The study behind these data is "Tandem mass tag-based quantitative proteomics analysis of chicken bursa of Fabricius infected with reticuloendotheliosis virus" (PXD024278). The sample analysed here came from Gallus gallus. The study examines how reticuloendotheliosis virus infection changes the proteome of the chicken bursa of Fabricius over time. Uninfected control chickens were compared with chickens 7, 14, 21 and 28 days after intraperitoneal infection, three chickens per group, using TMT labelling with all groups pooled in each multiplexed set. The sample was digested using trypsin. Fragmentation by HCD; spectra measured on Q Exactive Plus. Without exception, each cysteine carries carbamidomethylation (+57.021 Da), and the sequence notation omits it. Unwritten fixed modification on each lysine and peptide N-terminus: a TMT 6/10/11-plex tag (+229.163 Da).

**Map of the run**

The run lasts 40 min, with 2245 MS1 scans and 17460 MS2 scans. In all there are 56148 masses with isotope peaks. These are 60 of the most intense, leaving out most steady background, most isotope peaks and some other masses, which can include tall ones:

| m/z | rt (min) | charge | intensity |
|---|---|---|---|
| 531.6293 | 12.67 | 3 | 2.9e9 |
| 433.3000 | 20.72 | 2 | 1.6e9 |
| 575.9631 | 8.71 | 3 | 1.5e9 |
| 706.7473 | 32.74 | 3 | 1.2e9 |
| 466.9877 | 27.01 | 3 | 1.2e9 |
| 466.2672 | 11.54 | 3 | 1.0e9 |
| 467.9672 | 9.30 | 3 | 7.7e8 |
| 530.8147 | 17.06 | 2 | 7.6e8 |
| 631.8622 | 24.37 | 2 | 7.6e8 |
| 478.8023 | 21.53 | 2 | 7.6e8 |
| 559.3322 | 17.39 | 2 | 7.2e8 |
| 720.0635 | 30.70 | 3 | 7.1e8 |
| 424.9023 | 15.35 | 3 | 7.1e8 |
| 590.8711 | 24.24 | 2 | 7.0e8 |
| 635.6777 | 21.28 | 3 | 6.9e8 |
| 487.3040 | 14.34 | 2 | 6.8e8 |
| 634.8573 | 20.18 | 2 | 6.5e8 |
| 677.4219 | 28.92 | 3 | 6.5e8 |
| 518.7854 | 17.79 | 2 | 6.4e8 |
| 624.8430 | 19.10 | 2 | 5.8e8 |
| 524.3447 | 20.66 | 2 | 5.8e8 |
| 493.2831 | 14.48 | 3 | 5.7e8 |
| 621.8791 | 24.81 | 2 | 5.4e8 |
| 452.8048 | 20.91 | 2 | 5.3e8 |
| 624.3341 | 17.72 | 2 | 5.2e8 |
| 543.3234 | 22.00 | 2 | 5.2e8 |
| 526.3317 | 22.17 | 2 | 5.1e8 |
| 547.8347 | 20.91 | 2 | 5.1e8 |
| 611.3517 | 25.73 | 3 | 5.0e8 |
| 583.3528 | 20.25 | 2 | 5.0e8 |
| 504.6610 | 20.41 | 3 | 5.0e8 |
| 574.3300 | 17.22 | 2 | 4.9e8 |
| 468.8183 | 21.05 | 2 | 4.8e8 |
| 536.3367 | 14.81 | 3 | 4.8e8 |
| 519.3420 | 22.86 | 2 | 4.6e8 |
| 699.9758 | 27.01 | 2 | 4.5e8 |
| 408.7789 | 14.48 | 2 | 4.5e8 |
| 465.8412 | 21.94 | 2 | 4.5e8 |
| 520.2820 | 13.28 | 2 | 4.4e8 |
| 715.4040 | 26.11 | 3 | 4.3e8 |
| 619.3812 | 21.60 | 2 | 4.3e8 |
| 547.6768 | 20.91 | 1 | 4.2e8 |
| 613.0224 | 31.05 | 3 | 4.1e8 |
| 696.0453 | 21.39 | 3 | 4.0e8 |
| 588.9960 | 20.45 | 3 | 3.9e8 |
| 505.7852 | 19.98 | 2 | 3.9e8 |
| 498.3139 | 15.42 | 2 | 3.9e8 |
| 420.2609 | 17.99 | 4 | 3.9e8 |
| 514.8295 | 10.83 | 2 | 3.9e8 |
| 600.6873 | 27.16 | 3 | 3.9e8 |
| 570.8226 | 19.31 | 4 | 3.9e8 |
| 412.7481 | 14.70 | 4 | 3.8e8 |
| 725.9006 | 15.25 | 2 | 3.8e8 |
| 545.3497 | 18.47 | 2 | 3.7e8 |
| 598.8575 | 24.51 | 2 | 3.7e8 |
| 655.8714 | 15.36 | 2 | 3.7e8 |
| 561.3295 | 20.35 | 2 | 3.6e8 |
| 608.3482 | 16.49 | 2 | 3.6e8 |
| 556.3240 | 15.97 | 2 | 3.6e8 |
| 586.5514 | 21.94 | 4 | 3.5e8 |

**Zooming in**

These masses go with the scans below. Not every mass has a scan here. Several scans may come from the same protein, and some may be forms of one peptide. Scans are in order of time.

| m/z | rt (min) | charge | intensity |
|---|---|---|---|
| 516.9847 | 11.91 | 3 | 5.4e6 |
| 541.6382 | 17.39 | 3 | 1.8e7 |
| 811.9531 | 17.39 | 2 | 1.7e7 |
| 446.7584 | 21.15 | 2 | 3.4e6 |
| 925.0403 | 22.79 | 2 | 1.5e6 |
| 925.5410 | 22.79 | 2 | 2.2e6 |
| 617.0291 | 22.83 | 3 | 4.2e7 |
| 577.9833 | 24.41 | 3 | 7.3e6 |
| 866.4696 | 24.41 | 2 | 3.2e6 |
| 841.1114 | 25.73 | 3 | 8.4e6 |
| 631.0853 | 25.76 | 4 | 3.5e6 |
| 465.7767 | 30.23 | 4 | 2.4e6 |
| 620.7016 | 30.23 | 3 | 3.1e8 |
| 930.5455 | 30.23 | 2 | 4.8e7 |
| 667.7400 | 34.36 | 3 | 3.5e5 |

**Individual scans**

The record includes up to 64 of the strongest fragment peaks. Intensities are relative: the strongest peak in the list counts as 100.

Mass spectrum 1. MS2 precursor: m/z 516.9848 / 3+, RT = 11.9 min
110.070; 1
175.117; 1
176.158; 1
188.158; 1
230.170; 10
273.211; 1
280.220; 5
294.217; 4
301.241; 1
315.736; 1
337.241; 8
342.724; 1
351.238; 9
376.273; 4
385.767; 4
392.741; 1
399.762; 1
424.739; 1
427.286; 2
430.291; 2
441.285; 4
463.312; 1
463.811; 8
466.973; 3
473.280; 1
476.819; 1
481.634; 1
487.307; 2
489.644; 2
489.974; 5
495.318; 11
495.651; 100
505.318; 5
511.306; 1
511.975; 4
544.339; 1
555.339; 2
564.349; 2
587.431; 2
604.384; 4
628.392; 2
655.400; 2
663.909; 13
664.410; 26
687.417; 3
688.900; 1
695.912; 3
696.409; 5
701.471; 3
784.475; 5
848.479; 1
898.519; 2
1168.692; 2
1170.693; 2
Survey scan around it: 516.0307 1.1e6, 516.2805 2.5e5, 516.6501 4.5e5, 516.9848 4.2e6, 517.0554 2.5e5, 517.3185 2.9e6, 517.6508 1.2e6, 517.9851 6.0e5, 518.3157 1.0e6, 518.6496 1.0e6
Ions assigned: 376.27 -> y1, 505.32 -> y2, 604.38 -> y3, 848.48 -> y5, 424.74 -> y5^2, 587.43 -> b1, 294.22 -> b1^2, 701.47 -> b2, 351.24 -> b2^2, 399.76 -> b3^2, 473.28 -> b4^2, 487.31 -> y2-18, 687.42 -> y4-64, 784.48 -> y5-64, 392.74 -> y5-64^2, 898.52 -> y6-64, 342.72 -> b2-17^2, 495.65 -> precursor-64^3, 511.31 -> precursor-17^3, 230.17 -> cleaved tag
Top hit: KNPM(ox)VEK, good
From: Tyrosine-protein phosphatase non-receptor type (LOC419429, A0A8V0ZLS3)

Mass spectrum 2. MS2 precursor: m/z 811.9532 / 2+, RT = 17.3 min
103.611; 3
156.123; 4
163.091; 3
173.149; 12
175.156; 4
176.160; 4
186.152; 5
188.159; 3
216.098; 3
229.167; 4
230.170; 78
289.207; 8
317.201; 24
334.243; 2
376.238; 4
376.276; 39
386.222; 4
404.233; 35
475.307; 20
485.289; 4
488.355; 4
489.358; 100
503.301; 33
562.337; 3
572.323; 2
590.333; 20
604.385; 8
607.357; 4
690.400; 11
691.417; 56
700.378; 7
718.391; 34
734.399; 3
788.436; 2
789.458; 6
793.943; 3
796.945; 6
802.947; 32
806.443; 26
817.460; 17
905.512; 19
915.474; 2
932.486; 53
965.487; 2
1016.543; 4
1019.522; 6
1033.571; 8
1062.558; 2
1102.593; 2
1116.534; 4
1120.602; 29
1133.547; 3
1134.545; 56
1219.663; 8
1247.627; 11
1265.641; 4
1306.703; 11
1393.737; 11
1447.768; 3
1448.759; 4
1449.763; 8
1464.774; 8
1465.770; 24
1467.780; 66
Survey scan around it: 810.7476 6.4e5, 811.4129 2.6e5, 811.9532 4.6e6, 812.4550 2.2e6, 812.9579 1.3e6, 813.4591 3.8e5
Ions assigned: 376.28 -> y1, 489.36 -> y2, 604.39 -> y3, 691.42 -> y4, 806.44 -> y5, 905.51 -> y6, 1033.57 -> y7, 1120.60 -> y8, 1219.66 -> y9, 1306.70 -> y10, 317.20 -> b1, 404.23 -> b2, 503.30 -> b3, 590.33 -> b4, 718.39 -> b5, 817.46 -> b6, 932.49 -> b7, 1019.52 -> b8, 1134.55 -> b9, 1247.63 -> b10, 788.44 -> y5-18, 1016.54 -> y7-17, 1102.59 -> y8-18, 386.22 -> b2-18, 485.29 -> b3-18, 572.32 -> b4-18, 700.38 -> b5-18, 1116.53 -> b9-18, 289.21 -> a1, 376.24 -> a2, 475.31 -> a3, 562.34 -> a4, 690.40 -> a5, 802.95 -> precursor-18^2, 216.10 -> internal SQ, 230.17 -> cleaved tag
Top hit: SSVSQVDSDLK, firm
From: Cytoskeleton associated protein 4 (A0A8V0YFA7)

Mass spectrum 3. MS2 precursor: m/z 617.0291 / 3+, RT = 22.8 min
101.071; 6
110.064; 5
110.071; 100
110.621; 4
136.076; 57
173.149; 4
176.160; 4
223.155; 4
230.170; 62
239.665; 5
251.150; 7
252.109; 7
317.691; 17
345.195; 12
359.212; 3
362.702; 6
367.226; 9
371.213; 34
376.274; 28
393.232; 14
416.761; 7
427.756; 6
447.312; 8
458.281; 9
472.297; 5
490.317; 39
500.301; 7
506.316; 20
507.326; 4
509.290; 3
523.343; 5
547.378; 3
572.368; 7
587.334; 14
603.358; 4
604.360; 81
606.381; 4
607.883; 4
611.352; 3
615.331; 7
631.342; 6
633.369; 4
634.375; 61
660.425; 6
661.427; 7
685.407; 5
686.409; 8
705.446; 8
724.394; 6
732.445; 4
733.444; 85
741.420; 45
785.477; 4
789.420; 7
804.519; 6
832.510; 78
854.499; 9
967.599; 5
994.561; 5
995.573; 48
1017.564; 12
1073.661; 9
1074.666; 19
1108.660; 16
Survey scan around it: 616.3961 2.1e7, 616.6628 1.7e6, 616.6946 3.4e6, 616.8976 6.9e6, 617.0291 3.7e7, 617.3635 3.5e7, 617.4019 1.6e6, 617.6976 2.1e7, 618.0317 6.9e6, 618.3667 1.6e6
Ions assigned: 376.27 -> y1, 490.32 -> y2, 604.36 -> y3, 741.42 -> y4, 371.21 -> y4^2, 854.50 -> y5, 427.76 -> y5^2, 1017.56 -> y6, 509.29 -> y6^2, 393.23 -> b1, 506.32 -> b2, 634.38 -> b3, 733.44 -> b4, 832.51 -> b5, 995.57 -> b6, 1108.66 -> b7, 587.33 -> y3-17, 724.39 -> y4-17, 362.70 -> y4-17^2, 606.38 -> a3, 705.45 -> a4, 804.52 -> a5, 611.35 -> precursor-17^3, 223.16 -> internal LH-28, 251.15 -> internal LH, 252.11 -> internal HN, 101.07 -> imm(Q), 110.07 -> imm(H), 136.08 -> imm(Y), 230.17 -> cleaved tag
Top hit: YIQVVYLHNNK, firm
From: Decorin (DCN, P28675)

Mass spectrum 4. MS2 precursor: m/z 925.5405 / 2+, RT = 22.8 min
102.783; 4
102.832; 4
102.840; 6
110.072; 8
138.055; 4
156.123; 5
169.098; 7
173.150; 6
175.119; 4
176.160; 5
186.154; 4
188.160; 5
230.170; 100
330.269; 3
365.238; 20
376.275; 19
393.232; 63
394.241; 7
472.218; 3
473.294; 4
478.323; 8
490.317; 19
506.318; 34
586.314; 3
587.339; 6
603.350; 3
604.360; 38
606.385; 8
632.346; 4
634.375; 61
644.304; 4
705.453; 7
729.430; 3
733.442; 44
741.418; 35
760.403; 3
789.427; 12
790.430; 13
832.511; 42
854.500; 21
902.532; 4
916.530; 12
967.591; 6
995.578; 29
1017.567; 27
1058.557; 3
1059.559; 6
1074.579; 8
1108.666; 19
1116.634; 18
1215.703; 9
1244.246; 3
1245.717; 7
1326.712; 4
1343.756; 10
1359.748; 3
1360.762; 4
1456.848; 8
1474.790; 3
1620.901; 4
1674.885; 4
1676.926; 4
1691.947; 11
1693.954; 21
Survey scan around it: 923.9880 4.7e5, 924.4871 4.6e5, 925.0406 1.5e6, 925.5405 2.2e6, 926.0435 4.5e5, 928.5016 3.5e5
Ions assigned: 376.28 -> y1, 490.32 -> y2, 604.36 -> y3, 741.42 -> y4, 854.50 -> y5, 1017.57 -> y6, 1116.63 -> y7, 1215.70 -> y8, 1343.76 -> y9, 1456.85 -> y10, 393.23 -> b1, 506.32 -> b2, 634.38 -> b3, 733.44 -> b4, 832.51 -> b5, 995.58 -> b6, 1108.67 -> b7, 1245.72 -> b8, 1359.75 -> b9, 473.29 -> y2-17, 587.34 -> y3-17, 365.24 -> a1, 478.32 -> a2, 606.39 -> a3, 705.45 -> a4, 916.53 -> precursor-17^2, 110.07 -> imm(H), 230.17 -> cleaved tag, 1360.76 -> b9 M+1
Top hit: YIQVVYLHNNK at M+1, firm
From: Decorin (DCN, P28675)

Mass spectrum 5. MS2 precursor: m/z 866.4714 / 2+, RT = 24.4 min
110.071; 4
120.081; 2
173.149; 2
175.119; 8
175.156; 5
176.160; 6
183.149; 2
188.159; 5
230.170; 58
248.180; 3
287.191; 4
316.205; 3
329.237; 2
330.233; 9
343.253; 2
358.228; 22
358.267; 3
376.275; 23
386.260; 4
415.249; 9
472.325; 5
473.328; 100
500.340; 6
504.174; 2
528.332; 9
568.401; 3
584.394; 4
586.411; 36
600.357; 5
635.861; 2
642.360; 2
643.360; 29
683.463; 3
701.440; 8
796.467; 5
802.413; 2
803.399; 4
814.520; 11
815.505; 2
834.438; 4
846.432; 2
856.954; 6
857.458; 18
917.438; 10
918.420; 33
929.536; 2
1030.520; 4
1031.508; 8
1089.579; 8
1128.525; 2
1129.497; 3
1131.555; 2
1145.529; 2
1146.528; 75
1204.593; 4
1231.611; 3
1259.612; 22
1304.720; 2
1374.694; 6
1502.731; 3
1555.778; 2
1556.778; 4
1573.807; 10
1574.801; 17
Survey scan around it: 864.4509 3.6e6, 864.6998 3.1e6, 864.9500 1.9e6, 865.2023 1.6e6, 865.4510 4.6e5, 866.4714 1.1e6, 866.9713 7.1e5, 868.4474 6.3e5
Ions assigned: 376.28 -> y1, 473.33 -> y2, 586.41 -> y3, 701.44 -> y4, 814.52 -> y5, 929.54 -> y6, 1089.58 -> y7, 1204.59 -> y8, 1374.69 -> y10, 358.23 -> b1, 415.25 -> b2, 528.33 -> b3, 643.36 -> b4, 803.40 -> b5, 918.42 -> b6, 1031.51 -> b7, 1146.53 -> b8, 1259.61 -> b9, 358.27 -> y1-18, 568.40 -> y3-18, 1128.53 -> b8-18, 1129.50 -> b8-17, 330.23 -> a1, 500.34 -> a3, 1231.61 -> a9, 857.46 -> precursor-18^2, 504.17 -> internal LDCD, 230.17 -> cleaved tag
Top hit: QGLDCDIDIPK, firm
From: Tyrosine-protein phosphatase non-receptor type (LOC419429, A0A8V0ZLS3)

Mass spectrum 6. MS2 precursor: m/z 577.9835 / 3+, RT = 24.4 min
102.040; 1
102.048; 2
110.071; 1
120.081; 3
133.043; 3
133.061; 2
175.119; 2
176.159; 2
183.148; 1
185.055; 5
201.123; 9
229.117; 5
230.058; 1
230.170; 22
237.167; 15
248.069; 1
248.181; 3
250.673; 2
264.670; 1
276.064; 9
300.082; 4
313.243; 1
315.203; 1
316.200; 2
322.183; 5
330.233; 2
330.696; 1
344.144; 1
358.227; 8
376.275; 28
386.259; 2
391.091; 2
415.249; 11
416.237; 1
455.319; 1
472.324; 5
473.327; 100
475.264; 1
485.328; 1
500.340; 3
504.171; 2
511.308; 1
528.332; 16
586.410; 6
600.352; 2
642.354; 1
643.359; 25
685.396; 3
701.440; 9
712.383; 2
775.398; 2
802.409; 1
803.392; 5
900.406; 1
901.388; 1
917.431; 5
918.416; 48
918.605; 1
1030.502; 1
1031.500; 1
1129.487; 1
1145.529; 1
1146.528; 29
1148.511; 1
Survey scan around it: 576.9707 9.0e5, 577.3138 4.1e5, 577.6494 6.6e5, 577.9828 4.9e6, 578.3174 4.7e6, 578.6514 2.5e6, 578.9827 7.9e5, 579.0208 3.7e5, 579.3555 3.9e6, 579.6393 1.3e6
The same neutral mass as scan 5, in a different charge state and at about the same time. Recurring here: that scan's b5, b6, b7, b8, y1, y2, y3 and y4.
Ions assigned: 376.28 -> y1, 473.33 -> y2, 237.17 -> y2^2, 586.41 -> y3, 701.44 -> y4, 358.23 -> b1, 415.25 -> b2, 528.33 -> b3, 643.36 -> b4, 803.39 -> b5, 918.42 -> b6, 1031.50 -> b7, 1146.53 -> b8, 455.32 -> y2-18, 511.31 -> b3-17, 900.41 -> b6-18, 901.39 -> b6-17, 330.23 -> a1, 500.34 -> a3, 775.40 -> a5, 201.12 -> internal LD-28, 229.12 -> internal LD, 248.07 -> internal DC-28, 276.06 -> internal DC, 344.14 -> internal DID, 391.09 -> internal DCD, 504.17 -> internal LDCD, 133.04 -> imm(C(cam)), 230.17 -> cleaved tag
Top hit: QGLDCDIDIPK, firm
From: Tyrosine-protein phosphatase non-receptor type (LOC419429, A0A8V0ZLS3)

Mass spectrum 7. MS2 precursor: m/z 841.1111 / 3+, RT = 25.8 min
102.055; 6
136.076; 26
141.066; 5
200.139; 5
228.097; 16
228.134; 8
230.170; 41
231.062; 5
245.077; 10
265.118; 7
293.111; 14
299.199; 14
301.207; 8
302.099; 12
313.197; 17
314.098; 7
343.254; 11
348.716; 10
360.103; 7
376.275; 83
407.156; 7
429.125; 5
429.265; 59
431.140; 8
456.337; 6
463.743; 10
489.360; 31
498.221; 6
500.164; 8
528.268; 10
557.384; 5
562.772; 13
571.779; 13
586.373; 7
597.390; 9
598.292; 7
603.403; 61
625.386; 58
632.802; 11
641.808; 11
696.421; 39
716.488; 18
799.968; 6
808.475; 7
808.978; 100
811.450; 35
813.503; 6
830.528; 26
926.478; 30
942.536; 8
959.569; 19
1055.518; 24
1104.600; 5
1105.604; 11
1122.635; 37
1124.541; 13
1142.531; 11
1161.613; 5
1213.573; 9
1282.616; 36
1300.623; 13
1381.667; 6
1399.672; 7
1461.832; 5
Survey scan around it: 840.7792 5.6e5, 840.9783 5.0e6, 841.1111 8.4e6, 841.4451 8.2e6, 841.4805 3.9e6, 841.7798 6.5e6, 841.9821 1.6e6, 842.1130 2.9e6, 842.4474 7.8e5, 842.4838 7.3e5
Ions assigned: 376.28 -> y1, 489.36 -> y2, 603.40 -> y3, 716.49 -> y4, 830.53 -> y5, 959.57 -> y6, 1122.64 -> y7, 301.21 -> b1, 429.27 -> b2, 625.39 -> b4, 696.42 -> b5, 811.45 -> b6, 926.48 -> b7, 1055.52 -> b8, 1300.62 -> b11, 586.37 -> y3-17, 813.50 -> y5-17, 942.54 -> y6-17, 1105.60 -> y7-17, 1124.54 -> b9-18, 1282.62 -> b11-18, 1381.67 -> b12-18, 597.39 -> a4, 200.14 -> internal NL-28, 228.13 -> internal NL, 231.06 -> internal DD, 245.08 -> internal DE, 265.12 -> internal YE-28, 293.11 -> internal YE, 302.10 -> internal ADD, 360.10 -> internal DDE, 407.16 -> internal YEN, 431.14 -> internal ADDE, 498.22 -> internal PVADD, 102.06 -> imm(E), 136.08 -> imm(Y), 230.17 -> cleaved tag
Top hit: AQPVADDESASVYENLNIK, firm
From: Tyrosine-protein phosphatase non-receptor type (LOC419429, A0A8V0ZLS3)

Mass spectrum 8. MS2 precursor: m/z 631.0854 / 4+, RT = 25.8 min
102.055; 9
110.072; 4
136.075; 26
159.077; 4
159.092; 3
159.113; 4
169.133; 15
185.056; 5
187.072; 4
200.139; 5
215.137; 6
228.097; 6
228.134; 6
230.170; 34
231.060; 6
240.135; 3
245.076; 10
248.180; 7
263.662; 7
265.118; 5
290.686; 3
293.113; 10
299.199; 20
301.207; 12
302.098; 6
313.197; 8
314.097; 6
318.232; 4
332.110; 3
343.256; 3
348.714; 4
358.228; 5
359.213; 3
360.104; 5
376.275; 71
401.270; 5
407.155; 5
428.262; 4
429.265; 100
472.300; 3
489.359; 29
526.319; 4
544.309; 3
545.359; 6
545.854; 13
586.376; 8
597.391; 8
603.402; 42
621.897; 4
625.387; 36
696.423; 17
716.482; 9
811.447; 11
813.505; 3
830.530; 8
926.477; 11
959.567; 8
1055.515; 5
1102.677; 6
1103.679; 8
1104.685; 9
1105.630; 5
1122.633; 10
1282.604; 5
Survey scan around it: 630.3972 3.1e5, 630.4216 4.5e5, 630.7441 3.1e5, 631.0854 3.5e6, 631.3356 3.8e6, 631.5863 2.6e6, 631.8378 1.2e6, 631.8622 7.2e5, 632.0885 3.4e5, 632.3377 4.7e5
The same neutral mass as scan 7, in a different charge state and at about the same time. Recurring here: that scan's b8, y1, y2, y3, y4, y5, y6 and y7.
Ions assigned: 376.28 -> y1, 489.36 -> y2, 603.40 -> y3, 716.48 -> y4, 830.53 -> y5, 959.57 -> y6, 1122.63 -> y7, 301.21 -> b1, 429.27 -> b2, 526.32 -> b3, 625.39 -> b4, 696.42 -> b5, 811.45 -> b6, 926.48 -> b7, 1055.52 -> b8, 586.38 -> y3-17, 813.51 -> y5-17, 1282.60 -> b11-18, 401.27 -> a2, 597.39 -> a4, 159.08 -> internal SA, 187.07 -> internal AD, 200.14 -> internal NL-28, 228.13 -> internal NL, 231.06 -> internal DD, 245.08 -> internal DE, 265.12 -> internal YE-28, 293.11 -> internal YE, 302.10 -> internal ADD, 314.10 -> internal DES-18, 332.11 -> internal DES, 360.10 -> internal DDE, 407.16 -> internal YEN, 102.06 -> imm(E), 136.08 -> imm(Y), 230.17 -> cleaved tag
Top hit: AQPVADDESASVYENLNIK, firm
From: Tyrosine-protein phosphatase non-receptor type (LOC419429, A0A8V0ZLS3)

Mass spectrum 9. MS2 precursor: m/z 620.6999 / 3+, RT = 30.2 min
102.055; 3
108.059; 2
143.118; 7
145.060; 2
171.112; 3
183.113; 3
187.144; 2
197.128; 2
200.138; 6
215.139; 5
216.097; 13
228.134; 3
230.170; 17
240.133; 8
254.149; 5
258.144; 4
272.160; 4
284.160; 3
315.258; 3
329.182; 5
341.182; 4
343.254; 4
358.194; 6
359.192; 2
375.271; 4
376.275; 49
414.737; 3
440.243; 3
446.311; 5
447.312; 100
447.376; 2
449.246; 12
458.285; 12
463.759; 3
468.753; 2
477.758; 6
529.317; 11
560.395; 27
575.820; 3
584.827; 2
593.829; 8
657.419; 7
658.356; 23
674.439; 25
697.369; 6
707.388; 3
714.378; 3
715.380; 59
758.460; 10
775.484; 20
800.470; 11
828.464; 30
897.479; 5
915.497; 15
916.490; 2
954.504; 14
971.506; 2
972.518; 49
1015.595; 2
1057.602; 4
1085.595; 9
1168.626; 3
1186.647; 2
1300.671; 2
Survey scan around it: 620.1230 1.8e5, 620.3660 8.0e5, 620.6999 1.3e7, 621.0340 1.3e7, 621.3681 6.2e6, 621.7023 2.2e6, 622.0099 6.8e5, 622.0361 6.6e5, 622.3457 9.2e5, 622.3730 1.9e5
Ions assigned: 376.28 -> y1, 447.31 -> y2, 560.40 -> y3, 674.44 -> y4, 775.48 -> y5, 343.25 -> b1, 529.32 -> b3, 658.36 -> b4, 715.38 -> b5, 828.46 -> b6, 915.50 -> b7, 972.52 -> b8, 1085.60 -> b9, 1186.65 -> b10, 758.46 -> y5-17, 1015.60 -> y8-17, 697.37 -> b5-18, 897.48 -> b7-18, 954.50 -> b8-18, 315.26 -> a1, 800.47 -> a6, 1057.60 -> a9, 143.12 -> internal GL-28, 145.06 -> internal SG, 171.11 -> internal GL, 187.14 -> internal LT-28, 197.13 -> internal LT-18, 200.14 -> internal NL-28, 215.14 -> internal LT, 216.10 -> internal TN, 228.13 -> internal NL, 240.13 -> internal GLS-18, 254.15 -> internal GLT-18, 258.14 -> internal GLS, 272.16 -> internal GLT, 329.18 -> internal LTN, 359.19 -> internal SGLT, 102.06 -> imm(E), 230.17 -> cleaved tag
Top hit: IDAEGLSGLTNLAK, firm
From: Decorin (DCN, P28675)

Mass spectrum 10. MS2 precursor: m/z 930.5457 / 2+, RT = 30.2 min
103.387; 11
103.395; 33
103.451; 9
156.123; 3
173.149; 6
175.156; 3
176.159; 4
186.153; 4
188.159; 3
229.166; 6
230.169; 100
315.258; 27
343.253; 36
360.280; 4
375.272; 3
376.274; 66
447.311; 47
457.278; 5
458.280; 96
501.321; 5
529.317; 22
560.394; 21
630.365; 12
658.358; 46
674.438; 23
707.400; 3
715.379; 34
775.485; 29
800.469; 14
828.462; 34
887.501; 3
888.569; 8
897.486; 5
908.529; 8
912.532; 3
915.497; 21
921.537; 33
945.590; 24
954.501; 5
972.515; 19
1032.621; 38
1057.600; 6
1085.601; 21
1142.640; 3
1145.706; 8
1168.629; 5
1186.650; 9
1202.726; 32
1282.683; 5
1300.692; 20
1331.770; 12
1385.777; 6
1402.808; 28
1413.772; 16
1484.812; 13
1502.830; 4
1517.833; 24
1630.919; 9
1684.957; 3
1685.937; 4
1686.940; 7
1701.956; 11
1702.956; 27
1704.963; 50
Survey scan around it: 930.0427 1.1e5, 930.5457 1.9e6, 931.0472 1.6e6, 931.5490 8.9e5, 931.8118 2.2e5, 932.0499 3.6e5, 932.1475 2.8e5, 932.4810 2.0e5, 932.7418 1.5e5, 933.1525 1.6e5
The same neutral mass as scan 9, at another charge and at about the same time. The peaks in common include that scan's b8, b9, b10, y1, y2, y3, y4 and y5.
Ions assigned: 376.27 -> y1, 447.31 -> y2, 560.39 -> y3, 674.44 -> y4, 775.49 -> y5, 888.57 -> y6, 945.59 -> y7, 1032.62 -> y8, 1145.71 -> y9, 1202.73 -> y10, 1331.77 -> y11, 1402.81 -> y12, 1517.83 -> y13, 343.25 -> b1, 458.28 -> b2, 529.32 -> b3, 658.36 -> b4, 715.38 -> b5, 828.46 -> b6, 915.50 -> b7, 972.52 -> b8, 1085.60 -> b9, 1186.65 -> b10, 1300.69 -> b11, 1413.77 -> b12, 1484.81 -> b13, 1385.78 -> y12-17, 897.49 -> b7-18, 954.50 -> b8-18, 1168.63 -> b10-18, 1282.68 -> b11-18, 315.26 -> a1, 501.32 -> a3, 630.37 -> a4, 800.47 -> a6, 887.50 -> a7, 1057.60 -> a9, 921.54 -> precursor-18^2, 230.17 -> cleaved tag
Top hit: IDAEGLSGLTNLAK, firm
From: Decorin (DCN, P28675)

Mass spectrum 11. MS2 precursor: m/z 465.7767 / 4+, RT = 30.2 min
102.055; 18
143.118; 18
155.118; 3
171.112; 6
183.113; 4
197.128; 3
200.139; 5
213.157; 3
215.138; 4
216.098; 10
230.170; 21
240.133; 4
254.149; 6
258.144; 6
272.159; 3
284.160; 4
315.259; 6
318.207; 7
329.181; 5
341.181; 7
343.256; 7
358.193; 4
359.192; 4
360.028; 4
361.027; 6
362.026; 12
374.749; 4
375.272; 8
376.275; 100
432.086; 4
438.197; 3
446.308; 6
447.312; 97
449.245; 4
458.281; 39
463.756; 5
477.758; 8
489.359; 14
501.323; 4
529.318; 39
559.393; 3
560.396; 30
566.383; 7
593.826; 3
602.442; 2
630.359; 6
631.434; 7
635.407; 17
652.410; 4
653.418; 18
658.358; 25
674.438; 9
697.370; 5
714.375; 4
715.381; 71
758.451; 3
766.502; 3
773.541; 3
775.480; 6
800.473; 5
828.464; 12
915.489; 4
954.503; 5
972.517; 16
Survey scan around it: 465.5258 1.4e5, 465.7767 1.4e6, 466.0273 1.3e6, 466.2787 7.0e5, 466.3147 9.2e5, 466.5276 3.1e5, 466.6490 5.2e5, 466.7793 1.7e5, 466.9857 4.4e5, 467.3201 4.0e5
The same neutral mass as scan 9, at another charge and at about the same time. Shared peaks include scan 9's b6, b7, b8, y1, y2, y3, y4 and y5.
Ions assigned: 376.28 -> y1, 447.31 -> y2, 560.40 -> y3, 674.44 -> y4, 775.48 -> y5, 343.26 -> b1, 458.28 -> b2, 529.32 -> b3, 658.36 -> b4, 715.38 -> b5, 828.46 -> b6, 915.49 -> b7, 972.52 -> b8, 697.37 -> b5-18, 954.50 -> b8-18, 315.26 -> a1, 501.32 -> a3, 800.47 -> a6, 143.12 -> internal GL-28, 171.11 -> internal GL, 197.13 -> internal LT-18, 215.14 -> internal LT, 216.10 -> internal TN, 240.13 -> internal GLS-18, 254.15 -> internal GLT-18, 258.14 -> internal GLS, 272.16 -> internal GLT, 329.18 -> internal LTN, 359.19 -> internal SGLT, 102.06 -> imm(E), 230.17 -> cleaved tag
Top hit: IDAEGLSGLTNLAK, firm
From: Decorin (DCN, P28675)

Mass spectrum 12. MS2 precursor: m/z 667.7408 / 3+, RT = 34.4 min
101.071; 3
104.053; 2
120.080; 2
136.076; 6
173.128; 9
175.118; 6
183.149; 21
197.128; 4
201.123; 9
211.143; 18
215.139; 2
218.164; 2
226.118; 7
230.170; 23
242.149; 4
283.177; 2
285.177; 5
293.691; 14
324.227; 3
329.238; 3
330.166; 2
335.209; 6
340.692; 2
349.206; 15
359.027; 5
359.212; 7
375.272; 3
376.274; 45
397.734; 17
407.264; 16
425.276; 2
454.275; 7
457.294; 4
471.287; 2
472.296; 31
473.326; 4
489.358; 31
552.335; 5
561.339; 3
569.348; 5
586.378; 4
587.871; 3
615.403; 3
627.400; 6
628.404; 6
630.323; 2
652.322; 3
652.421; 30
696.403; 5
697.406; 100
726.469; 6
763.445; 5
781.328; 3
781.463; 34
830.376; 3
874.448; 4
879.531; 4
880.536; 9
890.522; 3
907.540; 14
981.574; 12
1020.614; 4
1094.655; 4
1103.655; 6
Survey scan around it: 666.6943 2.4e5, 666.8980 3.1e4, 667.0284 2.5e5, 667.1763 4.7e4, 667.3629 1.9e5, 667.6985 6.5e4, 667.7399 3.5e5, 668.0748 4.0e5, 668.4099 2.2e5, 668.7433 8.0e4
Ions assigned: 376.27 -> y1, 489.36 -> y2, 652.42 -> y3, 781.46 -> y4, 880.54 -> y5, 981.57 -> y6, 1094.66 -> y7, 359.21 -> b1, 472.30 -> b2, 569.35 -> b3, 697.41 -> b4, 907.54 -> b6, 890.52 -> b6-17, 1103.66 -> b8-18, 173.13 -> internal TV-28, 183.15 -> internal LP-28, 197.13 -> internal LT-18, 201.12 -> internal TV, 211.14 -> internal LP, 215.14 -> internal LT, 226.12 -> internal PQ, 324.23 -> internal PLL, 330.17 -> internal TVE, 425.28 -> internal PLLT, 101.07 -> imm(Q), 136.08 -> imm(Y), 230.17 -> cleaved tag
Top hit: ELPQPLLTVEYLK, firm
From: Rho GTPase-activating protein 18 (ARHGAP18, A0A1D5PSK2)

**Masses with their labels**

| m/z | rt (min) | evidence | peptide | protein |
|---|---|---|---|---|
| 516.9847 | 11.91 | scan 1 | KNPM(ox)VEK | Tyrosine-protein phosphatase non-receptor type (A0A8V0ZLS3) |
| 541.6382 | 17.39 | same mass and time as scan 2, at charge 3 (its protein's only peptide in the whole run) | SSVSQVDSDLK | Cytoskeleton associated protein 4 (A0A8V0YFA7) (rests on one peptide) |
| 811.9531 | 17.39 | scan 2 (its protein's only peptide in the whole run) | SSVSQVDSDLK | Cytoskeleton associated protein 4 (A0A8V0YFA7) (rests on one peptide) |
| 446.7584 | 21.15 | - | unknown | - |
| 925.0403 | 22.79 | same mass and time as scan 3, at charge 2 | YIQVVYLHNNK | DCN |
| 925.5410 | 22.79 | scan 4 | YIQVVYLHNNK at M+1 | DCN |
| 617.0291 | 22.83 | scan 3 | YIQVVYLHNNK | DCN |
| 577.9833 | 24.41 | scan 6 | QGLDCDIDIPK | Tyrosine-protein phosphatase non-receptor type (A0A8V0ZLS3) |
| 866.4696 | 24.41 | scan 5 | QGLDCDIDIPK | Tyrosine-protein phosphatase non-receptor type (A0A8V0ZLS3) |
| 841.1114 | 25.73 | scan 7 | AQPVADDESASVYENLNIK | Tyrosine-protein phosphatase non-receptor type (A0A8V0ZLS3) |
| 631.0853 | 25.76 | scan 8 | AQPVADDESASVYENLNIK | Tyrosine-protein phosphatase non-receptor type (A0A8V0ZLS3) |
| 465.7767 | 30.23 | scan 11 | IDAEGLSGLTNLAK | DCN |
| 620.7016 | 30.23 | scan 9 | IDAEGLSGLTNLAK | DCN |
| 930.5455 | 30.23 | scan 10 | IDAEGLSGLTNLAK | DCN |
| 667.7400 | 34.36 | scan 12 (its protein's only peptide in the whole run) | ELPQPLLTVEYLK | ARHGAP18 (rests on one peptide) |

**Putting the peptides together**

- Scans 1, 5, 6, 7 and 8: 3 peptides of Tyrosine-protein phosphatase non-receptor type (LOC419429, A0A8V0ZLS3). These scans cover residues 200-206, 482-492 and 564-582 of its 594 residues.
- Scans 3, 4, 9, 10 and 11: 2 peptides of Decorin (DCN, P28675). These scans cover residues 234-247 and 291-301 of its 357 residues.